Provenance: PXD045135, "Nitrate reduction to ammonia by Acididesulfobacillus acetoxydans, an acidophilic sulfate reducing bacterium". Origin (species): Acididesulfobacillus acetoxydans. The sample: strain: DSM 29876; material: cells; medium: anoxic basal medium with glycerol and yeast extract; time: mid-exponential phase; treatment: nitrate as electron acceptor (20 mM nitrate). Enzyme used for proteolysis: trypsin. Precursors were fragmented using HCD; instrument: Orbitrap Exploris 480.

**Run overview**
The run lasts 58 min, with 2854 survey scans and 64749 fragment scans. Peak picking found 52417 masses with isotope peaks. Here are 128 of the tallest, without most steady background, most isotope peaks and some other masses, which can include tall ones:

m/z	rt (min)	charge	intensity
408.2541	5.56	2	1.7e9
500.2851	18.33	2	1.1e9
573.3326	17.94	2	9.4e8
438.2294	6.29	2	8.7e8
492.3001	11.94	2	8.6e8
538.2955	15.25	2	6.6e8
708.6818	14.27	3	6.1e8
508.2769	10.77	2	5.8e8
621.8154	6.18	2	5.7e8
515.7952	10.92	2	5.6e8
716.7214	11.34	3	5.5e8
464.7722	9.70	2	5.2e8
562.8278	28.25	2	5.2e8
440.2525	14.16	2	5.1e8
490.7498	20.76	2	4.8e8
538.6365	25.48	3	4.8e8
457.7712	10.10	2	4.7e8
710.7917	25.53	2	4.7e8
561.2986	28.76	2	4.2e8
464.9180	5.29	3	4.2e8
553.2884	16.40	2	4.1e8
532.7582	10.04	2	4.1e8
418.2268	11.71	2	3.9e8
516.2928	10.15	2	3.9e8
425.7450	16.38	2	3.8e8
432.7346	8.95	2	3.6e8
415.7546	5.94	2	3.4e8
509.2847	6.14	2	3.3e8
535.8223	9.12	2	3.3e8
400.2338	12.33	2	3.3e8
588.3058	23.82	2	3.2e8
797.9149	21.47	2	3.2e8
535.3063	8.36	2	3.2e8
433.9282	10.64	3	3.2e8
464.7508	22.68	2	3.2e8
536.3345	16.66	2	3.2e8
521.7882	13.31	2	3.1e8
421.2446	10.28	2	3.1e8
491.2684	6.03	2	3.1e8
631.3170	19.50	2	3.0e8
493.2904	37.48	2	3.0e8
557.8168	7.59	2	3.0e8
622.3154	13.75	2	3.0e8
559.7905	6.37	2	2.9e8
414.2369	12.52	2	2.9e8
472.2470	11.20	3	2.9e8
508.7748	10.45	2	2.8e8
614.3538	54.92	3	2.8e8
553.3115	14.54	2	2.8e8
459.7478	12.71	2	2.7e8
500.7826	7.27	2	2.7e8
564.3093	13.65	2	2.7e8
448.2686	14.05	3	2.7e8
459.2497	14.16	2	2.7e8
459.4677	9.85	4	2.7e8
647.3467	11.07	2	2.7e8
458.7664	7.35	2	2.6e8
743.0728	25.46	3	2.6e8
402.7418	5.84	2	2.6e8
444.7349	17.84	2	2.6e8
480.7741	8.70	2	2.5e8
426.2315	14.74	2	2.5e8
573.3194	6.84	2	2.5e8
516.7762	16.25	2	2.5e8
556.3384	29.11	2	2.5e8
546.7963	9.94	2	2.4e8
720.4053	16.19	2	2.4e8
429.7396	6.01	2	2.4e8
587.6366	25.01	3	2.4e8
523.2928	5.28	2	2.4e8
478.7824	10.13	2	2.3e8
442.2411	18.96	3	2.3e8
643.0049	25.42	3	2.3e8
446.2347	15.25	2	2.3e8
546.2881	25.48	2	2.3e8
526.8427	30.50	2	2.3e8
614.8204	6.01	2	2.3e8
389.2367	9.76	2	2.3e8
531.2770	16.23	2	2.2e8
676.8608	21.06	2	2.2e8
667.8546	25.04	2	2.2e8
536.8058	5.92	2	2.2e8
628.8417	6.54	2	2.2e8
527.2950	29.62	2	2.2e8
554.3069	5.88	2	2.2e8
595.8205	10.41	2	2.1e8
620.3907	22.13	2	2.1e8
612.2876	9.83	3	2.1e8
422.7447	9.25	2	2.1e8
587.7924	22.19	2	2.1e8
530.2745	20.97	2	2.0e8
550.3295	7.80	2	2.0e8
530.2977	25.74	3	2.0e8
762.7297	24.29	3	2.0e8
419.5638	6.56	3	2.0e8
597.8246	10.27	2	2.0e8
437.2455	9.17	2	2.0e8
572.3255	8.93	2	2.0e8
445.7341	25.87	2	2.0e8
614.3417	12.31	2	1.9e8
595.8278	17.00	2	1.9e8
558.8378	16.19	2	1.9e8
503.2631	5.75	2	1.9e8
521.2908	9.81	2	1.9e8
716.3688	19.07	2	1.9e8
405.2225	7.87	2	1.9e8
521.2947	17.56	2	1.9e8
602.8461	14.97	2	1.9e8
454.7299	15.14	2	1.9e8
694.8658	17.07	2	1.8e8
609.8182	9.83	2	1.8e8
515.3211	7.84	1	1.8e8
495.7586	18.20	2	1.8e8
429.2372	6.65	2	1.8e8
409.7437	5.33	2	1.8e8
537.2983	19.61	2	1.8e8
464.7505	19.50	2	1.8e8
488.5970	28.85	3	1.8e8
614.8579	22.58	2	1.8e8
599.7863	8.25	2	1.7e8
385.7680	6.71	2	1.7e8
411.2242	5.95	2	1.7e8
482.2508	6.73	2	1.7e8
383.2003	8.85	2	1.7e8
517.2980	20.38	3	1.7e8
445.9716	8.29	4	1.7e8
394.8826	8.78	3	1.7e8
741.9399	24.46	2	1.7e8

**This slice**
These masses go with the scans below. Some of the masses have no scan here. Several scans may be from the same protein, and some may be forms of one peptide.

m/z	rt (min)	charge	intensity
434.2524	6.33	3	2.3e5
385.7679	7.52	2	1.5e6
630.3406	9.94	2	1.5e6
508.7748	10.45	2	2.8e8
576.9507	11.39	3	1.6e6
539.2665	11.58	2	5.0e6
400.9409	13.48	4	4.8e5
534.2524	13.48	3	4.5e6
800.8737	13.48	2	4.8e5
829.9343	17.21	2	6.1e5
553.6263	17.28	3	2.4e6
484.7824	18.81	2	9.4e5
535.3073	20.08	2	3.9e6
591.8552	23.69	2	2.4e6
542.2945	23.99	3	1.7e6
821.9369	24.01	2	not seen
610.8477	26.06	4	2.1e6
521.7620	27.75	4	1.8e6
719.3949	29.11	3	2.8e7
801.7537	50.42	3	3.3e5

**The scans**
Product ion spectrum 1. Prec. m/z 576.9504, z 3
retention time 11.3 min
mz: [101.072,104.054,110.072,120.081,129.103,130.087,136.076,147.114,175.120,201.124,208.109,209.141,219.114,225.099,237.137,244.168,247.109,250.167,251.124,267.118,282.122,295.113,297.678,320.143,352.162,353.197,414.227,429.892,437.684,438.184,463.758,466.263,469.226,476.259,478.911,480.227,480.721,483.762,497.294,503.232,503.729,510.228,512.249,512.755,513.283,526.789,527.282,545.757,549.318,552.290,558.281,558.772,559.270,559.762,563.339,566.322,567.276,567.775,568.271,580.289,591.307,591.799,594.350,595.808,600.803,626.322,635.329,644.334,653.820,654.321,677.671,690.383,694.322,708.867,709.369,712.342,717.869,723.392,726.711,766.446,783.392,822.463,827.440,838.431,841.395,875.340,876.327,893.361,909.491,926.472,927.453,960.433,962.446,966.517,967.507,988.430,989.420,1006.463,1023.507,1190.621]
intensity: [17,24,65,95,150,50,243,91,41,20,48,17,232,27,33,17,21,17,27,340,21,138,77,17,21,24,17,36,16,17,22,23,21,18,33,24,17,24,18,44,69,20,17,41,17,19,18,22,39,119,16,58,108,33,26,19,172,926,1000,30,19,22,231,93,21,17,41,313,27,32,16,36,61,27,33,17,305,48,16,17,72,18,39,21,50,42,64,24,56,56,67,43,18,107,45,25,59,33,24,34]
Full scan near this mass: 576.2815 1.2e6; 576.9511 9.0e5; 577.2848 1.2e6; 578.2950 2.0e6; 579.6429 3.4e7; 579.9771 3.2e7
Fragment ions: 147.114 is y1 +K | 497.294 is y4 +GHR | 594.350 is y5 +P | 297.678 is y5(2+) | 723.392 is y6 +E | 822.463 is y7 +V | 909.491 is y8 +S | 966.517 is y9 +G | 483.762 is y9(2+) | 552.290 is y10(2+) +H | 595.808 is y11(2+) +S | 644.334 is y12(2+) +P | 429.892 is y12(3+) | 717.869 is y13(2+) +F | 783.392 is y14(2+) +M | 295.113 is b2 +YM | 503.729 is b9(2+) | 129.103 is y1-H2O | 130.087 is y1-NH3 | 353.197 is y6-H2O(2+) | 635.329 is y12-H2O(2+) | 708.867 is y13-H2O(2+) | 267.118 is a2 | 282.122 is SHG internal | 104.054 is immonium M | 110.072 is immonium H | 120.081 is immonium F | 136.076 is immonium Y | 709.369 is y13-H2O(2+) 13C
What it could be: {"YMFPSHGSVEPGHRK": 0.99}
From: Nicotinate-nucleotide--dimethylbenzimidazole phosphoribosyltransferase (cobT, A0A8S0XBY8)

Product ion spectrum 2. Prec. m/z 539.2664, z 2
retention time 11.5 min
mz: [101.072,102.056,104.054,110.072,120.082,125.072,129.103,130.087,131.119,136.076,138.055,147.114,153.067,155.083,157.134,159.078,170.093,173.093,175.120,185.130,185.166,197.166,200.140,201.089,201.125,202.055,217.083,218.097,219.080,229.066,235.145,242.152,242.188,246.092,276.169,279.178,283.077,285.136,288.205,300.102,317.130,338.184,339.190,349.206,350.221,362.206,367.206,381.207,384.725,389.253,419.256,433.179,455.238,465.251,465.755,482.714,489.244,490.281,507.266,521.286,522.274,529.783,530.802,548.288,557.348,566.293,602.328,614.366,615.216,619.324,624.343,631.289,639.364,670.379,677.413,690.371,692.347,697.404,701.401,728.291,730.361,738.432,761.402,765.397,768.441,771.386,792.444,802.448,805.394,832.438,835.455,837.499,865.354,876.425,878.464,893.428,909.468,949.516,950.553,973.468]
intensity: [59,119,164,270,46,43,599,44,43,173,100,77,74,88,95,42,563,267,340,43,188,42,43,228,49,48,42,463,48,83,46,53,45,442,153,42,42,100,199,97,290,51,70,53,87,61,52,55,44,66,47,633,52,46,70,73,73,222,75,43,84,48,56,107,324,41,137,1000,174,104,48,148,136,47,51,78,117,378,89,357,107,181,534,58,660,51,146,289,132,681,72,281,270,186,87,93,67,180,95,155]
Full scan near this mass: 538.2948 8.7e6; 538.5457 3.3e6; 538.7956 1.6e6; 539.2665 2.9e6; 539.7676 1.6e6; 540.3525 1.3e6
Fragment ions: 175.120 is y1 +R | 276.169 is y2 +T | 389.253 is y3 +L | 557.348 is y5 +PA | 279.178 is y5(2+) | 614.366 is y6 +G | 761.402 is y7 +M(+15.99) | 381.207 is y7(2+) | 832.438 is y8 +A | 246.092 is b2 +NM | 317.130 is b3 +A | 697.404 is y7-CH4SO | 349.206 is y7-CH4SO(2+) | 768.441 is y8-CH4SO | 229.066 is b2-NH3 | 300.102 is b3-NH3 | 218.097 is a2 | 507.266 is precursor-CH4SO(2+) | 104.054 is immonium M
What it could be: {"NMAM(+15.99)GPALTR": 0.99}
From: Nicotinate-nucleotide--dimethylbenzimidazole phosphoribosyltransferase (cobT, A0A8S0XBY8)
Probably mixed in: KFTVIEANR (2+, m/z 539.31): 489.244 is y4 | 602.328 is y5 | 701.401 is y6 | 802.448 is y7 | 949.516 is y8

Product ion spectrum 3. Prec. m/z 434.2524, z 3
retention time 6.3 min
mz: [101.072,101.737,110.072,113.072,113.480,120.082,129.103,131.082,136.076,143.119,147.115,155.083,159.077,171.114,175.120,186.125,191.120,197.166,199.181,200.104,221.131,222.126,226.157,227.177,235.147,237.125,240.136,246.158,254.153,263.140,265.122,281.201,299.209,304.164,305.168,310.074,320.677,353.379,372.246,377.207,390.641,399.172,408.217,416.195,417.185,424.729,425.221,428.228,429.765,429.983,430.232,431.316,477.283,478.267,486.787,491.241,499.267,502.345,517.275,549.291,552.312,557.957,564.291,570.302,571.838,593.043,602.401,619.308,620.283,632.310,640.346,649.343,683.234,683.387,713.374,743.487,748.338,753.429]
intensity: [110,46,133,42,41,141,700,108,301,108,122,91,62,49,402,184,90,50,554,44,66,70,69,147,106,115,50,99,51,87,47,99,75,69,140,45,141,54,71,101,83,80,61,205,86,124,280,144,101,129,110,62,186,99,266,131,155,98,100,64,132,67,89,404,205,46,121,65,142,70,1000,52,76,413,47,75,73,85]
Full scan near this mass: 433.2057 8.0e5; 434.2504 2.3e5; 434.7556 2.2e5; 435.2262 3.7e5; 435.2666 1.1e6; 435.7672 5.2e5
Fragment ions: 175.120 is y1 +R | 431.316 is y3 +KK | 502.345 is y4 +A | 743.487 is y7 +GAL | 372.246 is y7(2+) | 429.765 is y8(2+) +D | 486.787 is y9(2+) +N | 571.838 is y11(2+) +GI | 159.077 is b2 +GT | 478.267 is y9-NH3(2+) | 425.221 is b5-H2O | 131.082 is a2
What it could be: {"GTGINDGALAKKR": 0.99}
From: Nicotinate-nucleotide--dimethylbenzimidazole phosphoribosyltransferase (cobT, A0A8S0XBY8)

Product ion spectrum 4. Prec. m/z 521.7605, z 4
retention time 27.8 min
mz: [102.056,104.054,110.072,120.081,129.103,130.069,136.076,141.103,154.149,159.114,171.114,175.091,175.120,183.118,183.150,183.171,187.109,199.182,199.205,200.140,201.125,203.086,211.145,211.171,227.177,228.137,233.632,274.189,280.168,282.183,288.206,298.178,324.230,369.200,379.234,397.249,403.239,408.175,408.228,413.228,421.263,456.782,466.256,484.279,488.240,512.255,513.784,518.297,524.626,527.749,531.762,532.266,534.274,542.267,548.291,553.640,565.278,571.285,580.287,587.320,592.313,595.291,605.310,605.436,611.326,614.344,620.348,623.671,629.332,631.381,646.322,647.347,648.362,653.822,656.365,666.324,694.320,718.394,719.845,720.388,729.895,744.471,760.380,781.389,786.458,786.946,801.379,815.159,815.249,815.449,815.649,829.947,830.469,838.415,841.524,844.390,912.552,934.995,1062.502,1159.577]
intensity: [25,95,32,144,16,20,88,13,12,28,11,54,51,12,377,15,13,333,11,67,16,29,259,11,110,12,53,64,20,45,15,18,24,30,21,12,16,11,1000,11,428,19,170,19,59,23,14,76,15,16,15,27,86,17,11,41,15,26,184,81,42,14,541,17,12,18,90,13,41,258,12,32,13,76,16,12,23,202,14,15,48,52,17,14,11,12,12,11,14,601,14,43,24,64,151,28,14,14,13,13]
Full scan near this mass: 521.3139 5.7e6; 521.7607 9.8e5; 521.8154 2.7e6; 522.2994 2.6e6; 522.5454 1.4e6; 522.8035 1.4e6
Fragment ions: 175.120 is y1 +R | 369.200 is y3 +GH | 466.256 is y4 +P | 233.632 is y4(2+) | 595.291 is y5 +E | 781.389 is y7 +SV | 838.415 is y8 +G | 488.240 is y9(2+) +H | 1062.502 is y10 +S | 531.762 is y10(2+) | 1159.577 is y11 +P | 580.287 is y11(2+) | 653.822 is y12(2+) +F | 844.390 is y15(2+) +SYM | 211.145 is b2 +PL | 298.178 is b3 +S | 397.249 is b4 +V | 484.279 is b5 +S | 647.347 is b6 +Y | 571.285 is y11-H2O(2+) | 280.168 is b3-H2O | 379.234 is b4-H2O | 629.332 is b6-H2O | 760.380 is b7-H2O | 183.150 is a2 | 565.278 is PSHGSV internal | 102.056 is immonium E | 104.054 is immonium M | 110.072 is immonium H | 120.081 is immonium F | 136.076 is immonium Y
What it could be: {"PLSVSYMFPSHGSVEPGHR": 0.99}
From: Nicotinate-nucleotide--dimethylbenzimidazole phosphoribosyltransferase (cobT, A0A8S0XBY8)

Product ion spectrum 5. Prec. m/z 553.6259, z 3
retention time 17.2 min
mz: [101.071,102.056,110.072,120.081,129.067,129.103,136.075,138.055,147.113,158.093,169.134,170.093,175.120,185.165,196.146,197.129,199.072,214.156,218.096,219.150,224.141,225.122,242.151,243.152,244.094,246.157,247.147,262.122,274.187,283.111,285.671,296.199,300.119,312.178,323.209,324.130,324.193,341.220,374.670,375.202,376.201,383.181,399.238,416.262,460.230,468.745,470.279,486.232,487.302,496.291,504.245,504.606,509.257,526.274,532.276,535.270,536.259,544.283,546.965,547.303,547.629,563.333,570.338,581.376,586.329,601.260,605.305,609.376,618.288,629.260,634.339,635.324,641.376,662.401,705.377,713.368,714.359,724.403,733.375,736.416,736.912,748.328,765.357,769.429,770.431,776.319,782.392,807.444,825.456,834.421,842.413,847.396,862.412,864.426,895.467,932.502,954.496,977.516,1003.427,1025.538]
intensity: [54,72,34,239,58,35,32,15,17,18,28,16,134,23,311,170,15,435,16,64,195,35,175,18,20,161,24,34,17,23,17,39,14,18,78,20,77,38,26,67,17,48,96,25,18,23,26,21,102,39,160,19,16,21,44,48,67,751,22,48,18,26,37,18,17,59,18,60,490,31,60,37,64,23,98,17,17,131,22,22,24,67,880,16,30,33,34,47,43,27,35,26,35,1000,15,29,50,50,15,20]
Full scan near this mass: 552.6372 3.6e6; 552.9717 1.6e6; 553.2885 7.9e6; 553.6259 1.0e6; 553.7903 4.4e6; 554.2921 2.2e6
Fragment ions: 175.120 is y1 +R | 416.262 is y3 +QI | 487.302 is y4 +A | 634.339 is y5 +M(+15.99) | 705.377 is y6 +A | 834.421 is y7 +E | 399.238 is b3 +RIE | 496.291 is b4 +P | 609.376 is b5 +L | 724.403 is b6 +D | 825.456 is b7 +T | 954.496 is b8 +E | 1025.538 is b9 +A | 158.093 is y1-NH3 | 470.279 is y4-NH3 | 570.338 is y5-CH4SO | 641.376 is y6-CH4SO | 807.444 is b7-H2O | 468.745 is b8-H2O(2+) | 547.629 is precursor-H2O(3+) | 101.071 is immonium Q | 102.056 is immonium E
What it could be: {"RIEPLDTEAM(+15.99)AQIR": 0.90}
From: Nicotinate-nucleotide--dimethylbenzimidazole phosphoribosyltransferase (cobT, A0A8S0XBY8)
Probably mixed in: QIVFNEEAR (2+, m/z 553.29): 242.151 is b2 | 246.157 is y2 | 341.220 is b3 | 375.202 is y3 | 504.245 is y4 | 618.288 is y5 | 765.357 is y6 | 864.426 is y7 | 977.516 is y8

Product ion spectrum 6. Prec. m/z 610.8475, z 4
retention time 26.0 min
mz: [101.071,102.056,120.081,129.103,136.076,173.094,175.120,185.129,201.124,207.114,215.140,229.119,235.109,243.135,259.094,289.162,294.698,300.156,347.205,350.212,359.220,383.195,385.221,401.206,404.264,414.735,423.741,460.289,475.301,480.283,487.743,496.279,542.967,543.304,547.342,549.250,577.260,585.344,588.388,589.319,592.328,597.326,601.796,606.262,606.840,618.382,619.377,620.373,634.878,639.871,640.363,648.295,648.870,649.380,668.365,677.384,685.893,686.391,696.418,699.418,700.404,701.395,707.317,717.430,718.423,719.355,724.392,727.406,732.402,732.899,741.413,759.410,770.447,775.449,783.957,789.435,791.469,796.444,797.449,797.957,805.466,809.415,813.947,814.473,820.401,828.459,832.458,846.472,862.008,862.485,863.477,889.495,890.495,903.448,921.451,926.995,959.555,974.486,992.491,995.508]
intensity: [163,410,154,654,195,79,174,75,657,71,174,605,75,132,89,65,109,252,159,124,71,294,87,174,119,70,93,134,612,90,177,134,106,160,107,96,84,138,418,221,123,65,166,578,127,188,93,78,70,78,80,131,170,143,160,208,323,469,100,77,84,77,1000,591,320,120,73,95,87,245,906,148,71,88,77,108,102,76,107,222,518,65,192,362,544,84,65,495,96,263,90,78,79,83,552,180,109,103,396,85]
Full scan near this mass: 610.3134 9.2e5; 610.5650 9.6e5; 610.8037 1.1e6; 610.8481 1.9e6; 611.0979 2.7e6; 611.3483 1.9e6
Fragment ions: -
What it could be: unknown

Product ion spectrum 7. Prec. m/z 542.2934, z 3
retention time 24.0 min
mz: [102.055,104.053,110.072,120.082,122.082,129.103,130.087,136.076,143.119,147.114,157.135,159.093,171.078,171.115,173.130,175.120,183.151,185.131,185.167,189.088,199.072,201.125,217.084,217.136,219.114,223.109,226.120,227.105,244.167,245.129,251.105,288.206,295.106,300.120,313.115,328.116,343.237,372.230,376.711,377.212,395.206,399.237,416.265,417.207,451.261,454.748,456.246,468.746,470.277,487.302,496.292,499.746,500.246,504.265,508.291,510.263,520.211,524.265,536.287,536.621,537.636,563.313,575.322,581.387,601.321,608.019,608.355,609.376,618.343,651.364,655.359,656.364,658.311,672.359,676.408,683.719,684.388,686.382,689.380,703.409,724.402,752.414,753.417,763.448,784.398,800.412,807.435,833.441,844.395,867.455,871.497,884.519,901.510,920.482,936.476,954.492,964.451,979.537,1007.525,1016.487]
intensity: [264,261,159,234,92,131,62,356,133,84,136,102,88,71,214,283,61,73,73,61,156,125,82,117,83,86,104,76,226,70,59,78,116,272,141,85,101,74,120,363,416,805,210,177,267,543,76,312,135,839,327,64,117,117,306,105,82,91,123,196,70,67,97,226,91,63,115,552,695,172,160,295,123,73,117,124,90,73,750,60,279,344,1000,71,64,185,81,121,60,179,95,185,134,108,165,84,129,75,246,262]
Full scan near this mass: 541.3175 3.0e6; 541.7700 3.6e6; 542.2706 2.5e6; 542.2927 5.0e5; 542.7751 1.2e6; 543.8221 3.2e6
Against scan 5, this peptide measures about 34.00 Da lighter. The peaks in common include scan 5's b3, b4, b5, b6, y1, y3 and y4. Shifted by that mass: that scan's y7 to 800.412.
Fragment ions: 175.120 is y1 +R | 288.206 is y2 +I | 416.265 is y3 +Q | 487.302 is y4 +A | 618.343 is y5 +M | 689.380 is y6 +A | 800.412 is y7 +E(-18.01) | 1016.487 is y9 +DT | 399.237 is b3 +RIE | 496.292 is b4 +P | 609.376 is b5 +L | 724.402 is b6 +D | 936.476 is b8 +TE(-18.01) | 468.746 is b8(2+) | 1007.525 is b9 +A | 504.265 is b9(2+) | 470.277 is y4-NH3 | 601.321 is y5-NH3 | 672.359 is y6-NH3 | 499.746 is y9-H2O(2+) | 807.435 is b7-H2O | 536.287 is precursor-H2O(3+) | 536.621 is precursor-NH3(3+) | 328.116 is DTE(-18.01) internal | 102.055 is immonium E | 104.053 is immonium M
What it could be: {"RIEPLDTE(-18.01)AMAQIR": 0.50, "RIEPLDT(-18.01)EAMAQIR": 0.40}
From: Nicotinate-nucleotide--dimethylbenzimidazole phosphoribosyltransferase (cobT, A0A8S0XBY8)

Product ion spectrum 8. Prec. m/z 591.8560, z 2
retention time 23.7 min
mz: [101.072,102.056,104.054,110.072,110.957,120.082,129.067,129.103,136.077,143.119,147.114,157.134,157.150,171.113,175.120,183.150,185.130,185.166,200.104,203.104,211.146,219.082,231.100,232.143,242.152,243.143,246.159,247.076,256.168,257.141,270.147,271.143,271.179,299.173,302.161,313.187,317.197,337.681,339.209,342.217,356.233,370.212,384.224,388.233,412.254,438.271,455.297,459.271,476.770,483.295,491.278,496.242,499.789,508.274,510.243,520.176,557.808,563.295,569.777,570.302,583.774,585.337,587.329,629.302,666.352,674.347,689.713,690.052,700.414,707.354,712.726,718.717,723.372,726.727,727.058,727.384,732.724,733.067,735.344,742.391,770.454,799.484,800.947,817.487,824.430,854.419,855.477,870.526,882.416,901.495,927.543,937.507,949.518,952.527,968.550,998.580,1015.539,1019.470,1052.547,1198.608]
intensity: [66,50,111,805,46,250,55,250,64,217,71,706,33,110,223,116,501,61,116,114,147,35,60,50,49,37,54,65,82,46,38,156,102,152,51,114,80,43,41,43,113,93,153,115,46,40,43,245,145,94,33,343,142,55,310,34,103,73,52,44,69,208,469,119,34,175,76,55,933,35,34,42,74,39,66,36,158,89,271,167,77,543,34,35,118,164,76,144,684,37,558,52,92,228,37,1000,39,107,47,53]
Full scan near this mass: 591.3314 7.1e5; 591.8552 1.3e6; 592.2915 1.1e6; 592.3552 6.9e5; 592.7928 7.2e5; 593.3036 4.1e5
Fragment ions: 175.120 is y1 +R | 246.159 is y2 +A | 317.197 is y3 +A | 388.233 is y4 +A | 459.271 is y5 +A | 587.329 is y6 +Q | 700.414 is y7 +L | 799.484 is y8 +V | 870.526 is y9 +A | 927.543 is y10 +G | 998.580 is y11 +A | 499.789 is y11(2+) | 185.130 is b2 +AI | 256.168 is b3 +A | 313.187 is b4 +G | 384.224 is b5 +A | 483.295 is b6 +V | 570.302 is y6-NH3 | 491.278 is y11-NH3(2+) | 157.134 is a2 | 356.233 is a5 | 129.067 is AG internal | 143.119 is AV-CO internal | 171.113 is AV internal | 200.104 is QA internal | 242.152 is LQ internal | 271.143 is QAA internal | 299.173 is AGAV internal | 101.072 is immonium Q
What it could be: {"AIAGAVLQAAAAR": 0.99}
From: Nicotinate-nucleotide--dimethylbenzimidazole phosphoribosyltransferase (cobT, A0A8S0XBY8)

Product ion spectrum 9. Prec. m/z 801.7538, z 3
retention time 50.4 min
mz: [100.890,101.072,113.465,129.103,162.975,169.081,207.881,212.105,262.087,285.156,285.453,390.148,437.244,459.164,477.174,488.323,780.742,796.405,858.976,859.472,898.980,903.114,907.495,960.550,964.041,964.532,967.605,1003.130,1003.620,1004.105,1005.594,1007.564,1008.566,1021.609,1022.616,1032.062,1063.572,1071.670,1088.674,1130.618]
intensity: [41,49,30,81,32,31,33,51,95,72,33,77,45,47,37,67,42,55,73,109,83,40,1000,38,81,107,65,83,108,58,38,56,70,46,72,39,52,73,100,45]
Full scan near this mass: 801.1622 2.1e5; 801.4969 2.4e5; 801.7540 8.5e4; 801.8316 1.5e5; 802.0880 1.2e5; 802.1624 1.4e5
Fragment ions: 488.323 is y4 | 1007.564 is y8 | 858.976 is y14(2+) | 907.495 is y15(2+) +P | 964.041 is y16(2+) +L | 262.087 is b2 +M(+15.99)N | 390.148 is b3 +Q | 477.174 is b4 +S | 898.980 is y15-NH3(2+) | 459.164 is b4-H2O | 437.244 is PPLE internal | 101.072 is immonium Q | 859.472 is y14(2+) 13C | 1008.566 is y8 13C
What it could be: {"M(+15.99)NQSLPPLEQLEEKFDSLLR": 0.90}
From: Nicotinate-nucleotide--dimethylbenzimidazole phosphoribosyltransferase (cobT, A0A8S0XBY8)

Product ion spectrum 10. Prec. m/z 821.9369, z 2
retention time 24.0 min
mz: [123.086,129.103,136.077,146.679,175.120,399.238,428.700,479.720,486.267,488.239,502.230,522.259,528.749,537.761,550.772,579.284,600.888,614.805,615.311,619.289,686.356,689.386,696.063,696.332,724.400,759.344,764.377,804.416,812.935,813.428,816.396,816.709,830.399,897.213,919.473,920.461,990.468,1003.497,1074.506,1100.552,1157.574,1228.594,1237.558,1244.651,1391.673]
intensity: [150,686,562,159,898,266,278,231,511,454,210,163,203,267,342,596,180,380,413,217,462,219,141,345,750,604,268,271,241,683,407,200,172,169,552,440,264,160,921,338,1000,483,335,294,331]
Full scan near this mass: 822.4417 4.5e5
Against scan 5, the neutral mass is about 16.00 Da lighter. The peaks in common include that scan's b3, b6 and y1. Moved by the same mass: that scan's y6 to 689.386.
Fragment ions: 175.120 is y1 +R | 689.386 is y6 | 919.473 is y8 +TE | 1244.651 is y11 +PLD | 399.238 is b3 +RIE | 724.400 is b6 +PLD | 812.935 is precursor-H2O(2+) | 813.428 is precursor-NH3(2+)
What it could be: {"RIEPLDTEAMAQIR": 0.90}
From: Nicotinate-nucleotide--dimethylbenzimidazole phosphoribosyltransferase (cobT, A0A8S0XBY8)

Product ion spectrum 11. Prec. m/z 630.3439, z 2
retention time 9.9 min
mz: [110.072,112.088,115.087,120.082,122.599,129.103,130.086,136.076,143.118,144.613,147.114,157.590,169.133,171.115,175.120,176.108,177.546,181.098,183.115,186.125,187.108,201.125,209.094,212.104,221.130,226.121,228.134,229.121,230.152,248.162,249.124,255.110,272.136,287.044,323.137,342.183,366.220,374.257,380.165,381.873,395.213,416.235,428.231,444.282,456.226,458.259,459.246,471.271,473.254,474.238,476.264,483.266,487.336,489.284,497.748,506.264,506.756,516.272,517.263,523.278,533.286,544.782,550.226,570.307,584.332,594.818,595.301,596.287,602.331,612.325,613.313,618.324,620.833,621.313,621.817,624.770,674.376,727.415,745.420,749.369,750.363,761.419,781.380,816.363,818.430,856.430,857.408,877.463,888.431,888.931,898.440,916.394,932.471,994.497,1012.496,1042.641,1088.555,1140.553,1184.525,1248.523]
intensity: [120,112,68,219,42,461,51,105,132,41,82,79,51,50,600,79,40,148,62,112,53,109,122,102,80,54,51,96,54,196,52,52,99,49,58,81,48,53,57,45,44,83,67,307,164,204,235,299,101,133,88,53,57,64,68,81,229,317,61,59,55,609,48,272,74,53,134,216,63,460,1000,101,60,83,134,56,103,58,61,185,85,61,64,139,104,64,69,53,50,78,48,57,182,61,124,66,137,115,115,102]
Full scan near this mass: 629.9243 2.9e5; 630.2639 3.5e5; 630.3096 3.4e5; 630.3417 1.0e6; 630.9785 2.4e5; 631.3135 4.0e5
Fragment ions: -
What it could be: unidentified

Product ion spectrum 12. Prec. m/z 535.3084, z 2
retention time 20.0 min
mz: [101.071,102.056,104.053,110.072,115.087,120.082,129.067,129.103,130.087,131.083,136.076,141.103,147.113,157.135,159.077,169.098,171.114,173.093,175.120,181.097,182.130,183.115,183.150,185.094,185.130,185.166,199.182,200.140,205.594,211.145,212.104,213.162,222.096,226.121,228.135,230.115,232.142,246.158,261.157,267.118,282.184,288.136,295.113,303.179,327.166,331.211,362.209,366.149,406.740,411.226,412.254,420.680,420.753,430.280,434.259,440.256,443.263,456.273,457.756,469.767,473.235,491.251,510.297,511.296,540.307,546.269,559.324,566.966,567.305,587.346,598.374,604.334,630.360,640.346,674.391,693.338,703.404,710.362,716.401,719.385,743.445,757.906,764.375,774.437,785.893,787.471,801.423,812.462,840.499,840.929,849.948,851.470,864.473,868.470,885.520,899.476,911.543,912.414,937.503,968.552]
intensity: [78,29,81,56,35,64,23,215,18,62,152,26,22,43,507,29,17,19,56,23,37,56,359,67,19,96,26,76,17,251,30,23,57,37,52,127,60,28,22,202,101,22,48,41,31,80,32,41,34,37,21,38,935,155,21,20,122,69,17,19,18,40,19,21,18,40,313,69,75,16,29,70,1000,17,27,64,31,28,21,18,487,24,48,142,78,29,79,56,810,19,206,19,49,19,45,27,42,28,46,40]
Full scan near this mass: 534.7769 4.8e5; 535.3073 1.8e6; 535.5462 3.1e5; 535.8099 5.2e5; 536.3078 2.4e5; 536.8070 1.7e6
Fragment ions: 175.120 is y1 +R | 232.142 is y2 +G | 331.211 is y3 +V | 430.280 is y4 +V | 559.324 is y5 +E | 630.360 is y6 +A | 743.445 is y7 +L | 840.499 is y8 +P | 420.753 is y8(2+) | 911.543 is y9 +A | 456.273 is y9(2+) | 968.552 is y10 +G | 159.077 is b2 +TG | 230.115 is b3 +A | 327.166 is b4 +P | 440.256 is b5 +L | 511.296 is b6 +A | 212.104 is b3-H2O | 131.083 is a2 | 101.071 is GA-CO internal | 129.067 is GA internal | 141.103 is AP-CO internal | 157.135 is LA-CO internal | 169.098 is AP internal | 183.150 is PL-CO internal | 185.130 is LA internal | 211.145 is PL internal | 226.121 is GAP internal | 282.184 is APL internal | 411.226 is PLAE internal | 510.297 is PLAEV internal | 102.056 is immonium E
What it could be: {"TGAPLAEVVGR": 0.99}
From: Nicotinate-nucleotide--dimethylbenzimidazole phosphoribosyltransferase (cobT, A0A8S0XBY8)

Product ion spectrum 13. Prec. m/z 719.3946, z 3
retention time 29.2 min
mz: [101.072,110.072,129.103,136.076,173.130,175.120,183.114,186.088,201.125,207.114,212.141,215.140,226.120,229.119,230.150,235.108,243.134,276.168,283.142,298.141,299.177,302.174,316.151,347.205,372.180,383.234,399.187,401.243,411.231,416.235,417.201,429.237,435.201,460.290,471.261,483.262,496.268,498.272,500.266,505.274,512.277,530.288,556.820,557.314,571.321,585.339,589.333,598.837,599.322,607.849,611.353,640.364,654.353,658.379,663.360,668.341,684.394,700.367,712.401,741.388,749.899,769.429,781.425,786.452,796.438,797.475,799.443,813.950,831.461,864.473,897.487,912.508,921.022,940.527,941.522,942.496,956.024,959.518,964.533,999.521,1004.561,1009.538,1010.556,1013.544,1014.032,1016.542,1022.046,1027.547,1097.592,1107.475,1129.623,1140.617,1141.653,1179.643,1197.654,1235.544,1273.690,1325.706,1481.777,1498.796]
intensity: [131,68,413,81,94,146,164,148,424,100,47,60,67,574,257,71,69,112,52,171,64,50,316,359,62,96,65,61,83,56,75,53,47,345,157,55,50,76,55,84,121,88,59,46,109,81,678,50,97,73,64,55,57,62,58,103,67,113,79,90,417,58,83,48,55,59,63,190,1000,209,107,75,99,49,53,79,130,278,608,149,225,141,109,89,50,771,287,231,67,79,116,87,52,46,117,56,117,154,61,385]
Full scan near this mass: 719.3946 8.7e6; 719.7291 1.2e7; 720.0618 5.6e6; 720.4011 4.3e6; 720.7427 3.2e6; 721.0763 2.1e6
Fragment ions: 175.120 is y1 +R | 276.168 is y2 +T | 347.205 is y3 +A | 460.290 is y4 +I | 589.333 is y5 +E | 831.461 is y7 +LE | 416.235 is y7(2+) | 959.518 is y8 +Q | 1016.542 is y9 +G | 1129.623 is y10 +L | 1273.690 is y12 +GS | 1498.796 is y14 +PQ | 749.899 is y14(2+) | 813.950 is y15(2+) +K | 864.473 is y16(2+) +T | 921.022 is y17(2+) +L | 964.533 is y18(2+) +S | 1022.046 is y19(2+) +D | 229.119 is b2 +LD | 316.151 is b3 +S | 429.237 is b4 +L | 530.288 is b5 +T | 658.379 is b6 +K | 1027.547 is b10 | 1197.654 is b12 +LG | 1325.706 is b13 +Q | 663.360 is b13(2+) | 571.321 is y5-H2O | 700.367 is y6-H2O | 942.496 is y8-NH3 | 471.261 is y8-H2O(2+) | 999.521 is y9-NH3 | 500.266 is y9-NH3(2+) | 1481.777 is y14-NH3 | 741.388 is y14-NH3(2+) | 912.508 is y17-NH3(2+) | 956.024 is y18-NH3(2+) | 298.141 is b3-H2O | 411.231 is b4-H2O | 512.277 is b5-H2O | 640.364 is b6-H2O | 1009.538 is b10-H2O | 505.274 is b10-H2O(2+) | 1179.643 is b12-H2O | 654.353 is b13-H2O(2+) | 201.125 is a2 | 401.243 is a4 | 186.088 is QG internal | 212.141 is TK-H2O internal | 215.140 is LT internal | 226.120 is PQ internal | 230.150 is TK internal | 243.134 is LE internal | 283.142 is PQG internal | 302.174 is SLT internal | 372.180 is LEE internal | 417.201 is DSLT internal | 483.262 is PQGSL internal | 101.072 is immonium Q
What it could be: {"LDSLTKPQGSLGQLEEIATR": 0.99}
From: Nicotinate-nucleotide--dimethylbenzimidazole phosphoribosyltransferase (cobT, A0A8S0XBY8)

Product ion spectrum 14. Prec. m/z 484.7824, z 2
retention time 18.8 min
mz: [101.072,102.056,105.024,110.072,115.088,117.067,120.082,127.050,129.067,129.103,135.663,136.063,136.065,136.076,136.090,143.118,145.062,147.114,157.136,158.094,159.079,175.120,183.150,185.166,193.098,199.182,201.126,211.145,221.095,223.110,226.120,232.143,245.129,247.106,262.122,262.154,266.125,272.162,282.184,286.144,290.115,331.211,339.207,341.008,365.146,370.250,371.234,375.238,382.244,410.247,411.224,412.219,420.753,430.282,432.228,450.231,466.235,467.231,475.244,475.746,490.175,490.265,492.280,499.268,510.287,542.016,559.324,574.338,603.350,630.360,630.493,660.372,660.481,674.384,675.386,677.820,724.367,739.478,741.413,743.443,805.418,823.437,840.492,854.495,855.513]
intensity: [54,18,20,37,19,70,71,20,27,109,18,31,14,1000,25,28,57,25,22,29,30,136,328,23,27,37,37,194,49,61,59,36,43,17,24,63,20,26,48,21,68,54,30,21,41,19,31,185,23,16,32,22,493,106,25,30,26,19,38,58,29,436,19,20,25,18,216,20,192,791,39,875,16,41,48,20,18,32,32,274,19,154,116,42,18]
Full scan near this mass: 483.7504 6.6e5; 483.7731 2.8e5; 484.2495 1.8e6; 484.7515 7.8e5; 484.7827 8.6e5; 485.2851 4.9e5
Against scan 12, this peptide measures about 101.05 Da lighter. The peaks in common include that scan's y2, y3, y4, y5, y6, y7, y8 and y8(2+). Moved by the same mass: scan 12's b3 to 129.067 (b2 here), b4 to 226.120 (b3 here), b5 to 339.207 (b4 here), b6 to 410.247 (b5 here).
Fragment ions: 175.120 is y1 +R | 232.143 is y2 +G | 331.211 is y3 +V | 430.282 is y4 +V | 559.324 is y5 +E | 630.360 is y6 +A | 743.443 is y7 +L | 840.492 is y8 +P | 420.753 is y8(2+) | 129.067 is b2 +GA | 226.120 is b3 +P | 339.207 is b4 +L | 410.247 is b5 +A | 158.094 is y1-NH3 | 101.072 is a2 | 282.184 is APL internal | 411.224 is PLAE internal | 102.056 is immonium E
What it could be: {"GAPLAEVVGR": 0.99}
From: Nicotinate-nucleotide--dimethylbenzimidazole phosphoribosyltransferase (cobT, A0A8S0XBY8)

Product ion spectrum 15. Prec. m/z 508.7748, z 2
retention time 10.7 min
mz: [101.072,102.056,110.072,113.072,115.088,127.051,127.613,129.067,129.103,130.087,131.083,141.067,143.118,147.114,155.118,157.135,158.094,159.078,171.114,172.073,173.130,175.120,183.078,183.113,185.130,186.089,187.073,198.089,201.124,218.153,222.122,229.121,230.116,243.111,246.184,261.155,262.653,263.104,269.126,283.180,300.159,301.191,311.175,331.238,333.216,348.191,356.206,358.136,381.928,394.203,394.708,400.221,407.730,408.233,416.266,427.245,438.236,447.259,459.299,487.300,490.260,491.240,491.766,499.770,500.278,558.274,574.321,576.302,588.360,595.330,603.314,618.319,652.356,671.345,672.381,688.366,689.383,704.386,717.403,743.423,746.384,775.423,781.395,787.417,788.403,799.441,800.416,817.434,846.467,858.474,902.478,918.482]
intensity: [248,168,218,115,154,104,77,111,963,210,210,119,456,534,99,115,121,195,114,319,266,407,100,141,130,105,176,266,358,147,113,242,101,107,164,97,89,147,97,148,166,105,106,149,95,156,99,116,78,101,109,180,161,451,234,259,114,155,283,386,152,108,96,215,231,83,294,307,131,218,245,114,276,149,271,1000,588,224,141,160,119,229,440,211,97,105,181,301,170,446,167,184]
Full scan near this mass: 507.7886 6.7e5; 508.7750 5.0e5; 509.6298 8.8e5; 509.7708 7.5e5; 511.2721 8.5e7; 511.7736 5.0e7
Fragment ions: 147.114 is y1 +K | 218.153 is y2 +A | 331.238 is y3 +L | 459.299 is y5 +GA | 574.321 is y6 +D | 688.366 is y7 +N | 858.474 is y9 +GI | 159.078 is b2 +GT | 129.103 is y1-H2O | 130.087 is y1-NH3 | 201.124 is y2-NH3 | 671.345 is y7-NH3 | 141.067 is b2-H2O | 198.089 is b3-H2O | 311.175 is b4-H2O | 781.395 is b9-H2O | 131.083 is a2 | 499.770 is precursor-H2O(2+) | 358.136 is NDGA internal
What it could be: {"GTGINDGALAK": 0.99}
From: Nicotinate-nucleotide--dimethylbenzimidazole phosphoribosyltransferase (cobT, A0A8S0XBY8)
Probably mixed in: RAQAPAGEAGQAAGRI (3+, m/z 508.61): 356.206 is b3 | 416.266 is y4 | 427.245 is b4 | 487.300 is y5 | 652.356 is b7 | 672.381 is y7 | 743.423 is y8

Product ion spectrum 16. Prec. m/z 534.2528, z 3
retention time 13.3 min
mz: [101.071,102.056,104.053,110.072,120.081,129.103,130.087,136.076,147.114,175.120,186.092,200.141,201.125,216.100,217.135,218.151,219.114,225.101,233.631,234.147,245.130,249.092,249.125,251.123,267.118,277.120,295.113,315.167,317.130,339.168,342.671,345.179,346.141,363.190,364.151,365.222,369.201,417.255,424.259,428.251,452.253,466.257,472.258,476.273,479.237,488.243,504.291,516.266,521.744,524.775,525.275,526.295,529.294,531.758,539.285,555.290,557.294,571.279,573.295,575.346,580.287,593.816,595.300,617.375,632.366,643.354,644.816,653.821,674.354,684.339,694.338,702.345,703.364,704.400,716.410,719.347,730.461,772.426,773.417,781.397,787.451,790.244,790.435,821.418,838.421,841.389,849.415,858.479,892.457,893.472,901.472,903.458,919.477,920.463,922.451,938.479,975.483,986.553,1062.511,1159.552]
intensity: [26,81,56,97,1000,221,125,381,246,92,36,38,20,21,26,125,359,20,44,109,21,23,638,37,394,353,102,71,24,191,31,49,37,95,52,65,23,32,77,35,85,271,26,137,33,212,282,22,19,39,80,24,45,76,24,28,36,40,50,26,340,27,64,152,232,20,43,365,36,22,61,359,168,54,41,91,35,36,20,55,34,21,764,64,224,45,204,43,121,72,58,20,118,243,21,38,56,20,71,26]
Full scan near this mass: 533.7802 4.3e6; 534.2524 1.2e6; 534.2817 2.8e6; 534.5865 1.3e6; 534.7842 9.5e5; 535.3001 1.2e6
Relative to scan 1, the neutral mass is about 128.09 Da lighter. Recurring here: that scan's b2. Shifted by that mass, divided by the ion's charge: scan 1's y4 to 369.201 (y3 here), y5 to 466.257 (y4 here), y5(2+) to 233.631 (y4(2+) here), y6 to 595.300 (y5 here), y8 to 781.397 (y7 here).
Fragment ions: 175.120 is y1 +R | 369.201 is y3 +GH | 466.257 is y4 +P | 233.631 is y4(2+) | 595.300 is y5 +E | 781.397 is y7 +SV | 838.421 is y8 +G | 975.483 is y9 +H | 488.243 is y9(2+) | 1062.511 is y10 +S | 531.758 is y10(2+) | 580.287 is y11(2+) +P | 653.821 is y12(2+) +F | 719.347 is y13(2+) +M | 295.113 is b2 +YM | 479.237 is y9-H2O(2+) | 571.279 is y11-H2O(2+) | 644.816 is y12-H2O(2+) | 267.118 is a2 | 102.056 is immonium E | 104.053 is immonium M | 110.072 is immonium H | 120.081 is immonium F | 136.076 is immonium Y
What it could be: {"YMFPSHGSVEPGHR": 0.99}
From: Nicotinate-nucleotide--dimethylbenzimidazole phosphoribosyltransferase (cobT, A0A8S0XBY8)

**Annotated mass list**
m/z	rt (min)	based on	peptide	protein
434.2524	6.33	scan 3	GTGINDGALAKKR	cobT
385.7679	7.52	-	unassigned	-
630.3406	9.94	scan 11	unassigned	-
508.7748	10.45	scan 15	GTGINDGALAK	cobT
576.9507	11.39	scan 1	YMFPSHGSVEPGHRK	cobT
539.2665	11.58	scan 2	NMAM(+15.99)GPALTR	cobT
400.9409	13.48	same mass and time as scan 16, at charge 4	YMFPSHGSVEPGHR	cobT
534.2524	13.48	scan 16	YMFPSHGSVEPGHR	cobT
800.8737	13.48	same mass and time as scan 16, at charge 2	YMFPSHGSVEPGHR	cobT
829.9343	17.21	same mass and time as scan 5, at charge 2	RIEPLDTEAM(+15.99)AQIR	cobT
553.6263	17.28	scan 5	RIEPLDTEAM(+15.99)AQIR	cobT
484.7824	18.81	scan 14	GAPLAEVVGR	cobT
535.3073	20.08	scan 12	TGAPLAEVVGR	cobT
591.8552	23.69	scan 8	AIAGAVLQAAAAR	cobT
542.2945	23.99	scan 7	RIEPLDTE(-18.01)AMAQIR (site uncertain)	cobT
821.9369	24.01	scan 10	RIEPLDTEAMAQIR	cobT
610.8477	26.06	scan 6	unassigned	-
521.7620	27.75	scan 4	PLSVSYMFPSHGSVEPGHR	cobT
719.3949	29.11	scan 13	LDSLTKPQGSLGQLEEIATR	cobT
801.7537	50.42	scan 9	M(+15.99)NQSLPPLEQLEEKFDSLLR	cobT

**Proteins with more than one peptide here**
- Scans 1, 2, 3, 4, 5, 7, 8, 9, 10, 12, 13, 14, 15 and 16: 12 peptides of Nicotinate-nucleotide--dimethylbenzimidazole phosphoribosyltransferase (cobT, A0A8S0XBY8). These scans cover residues 1-34, 37-56, 147-156, 202-225, 256-268 and 290-309 of its 362 residues.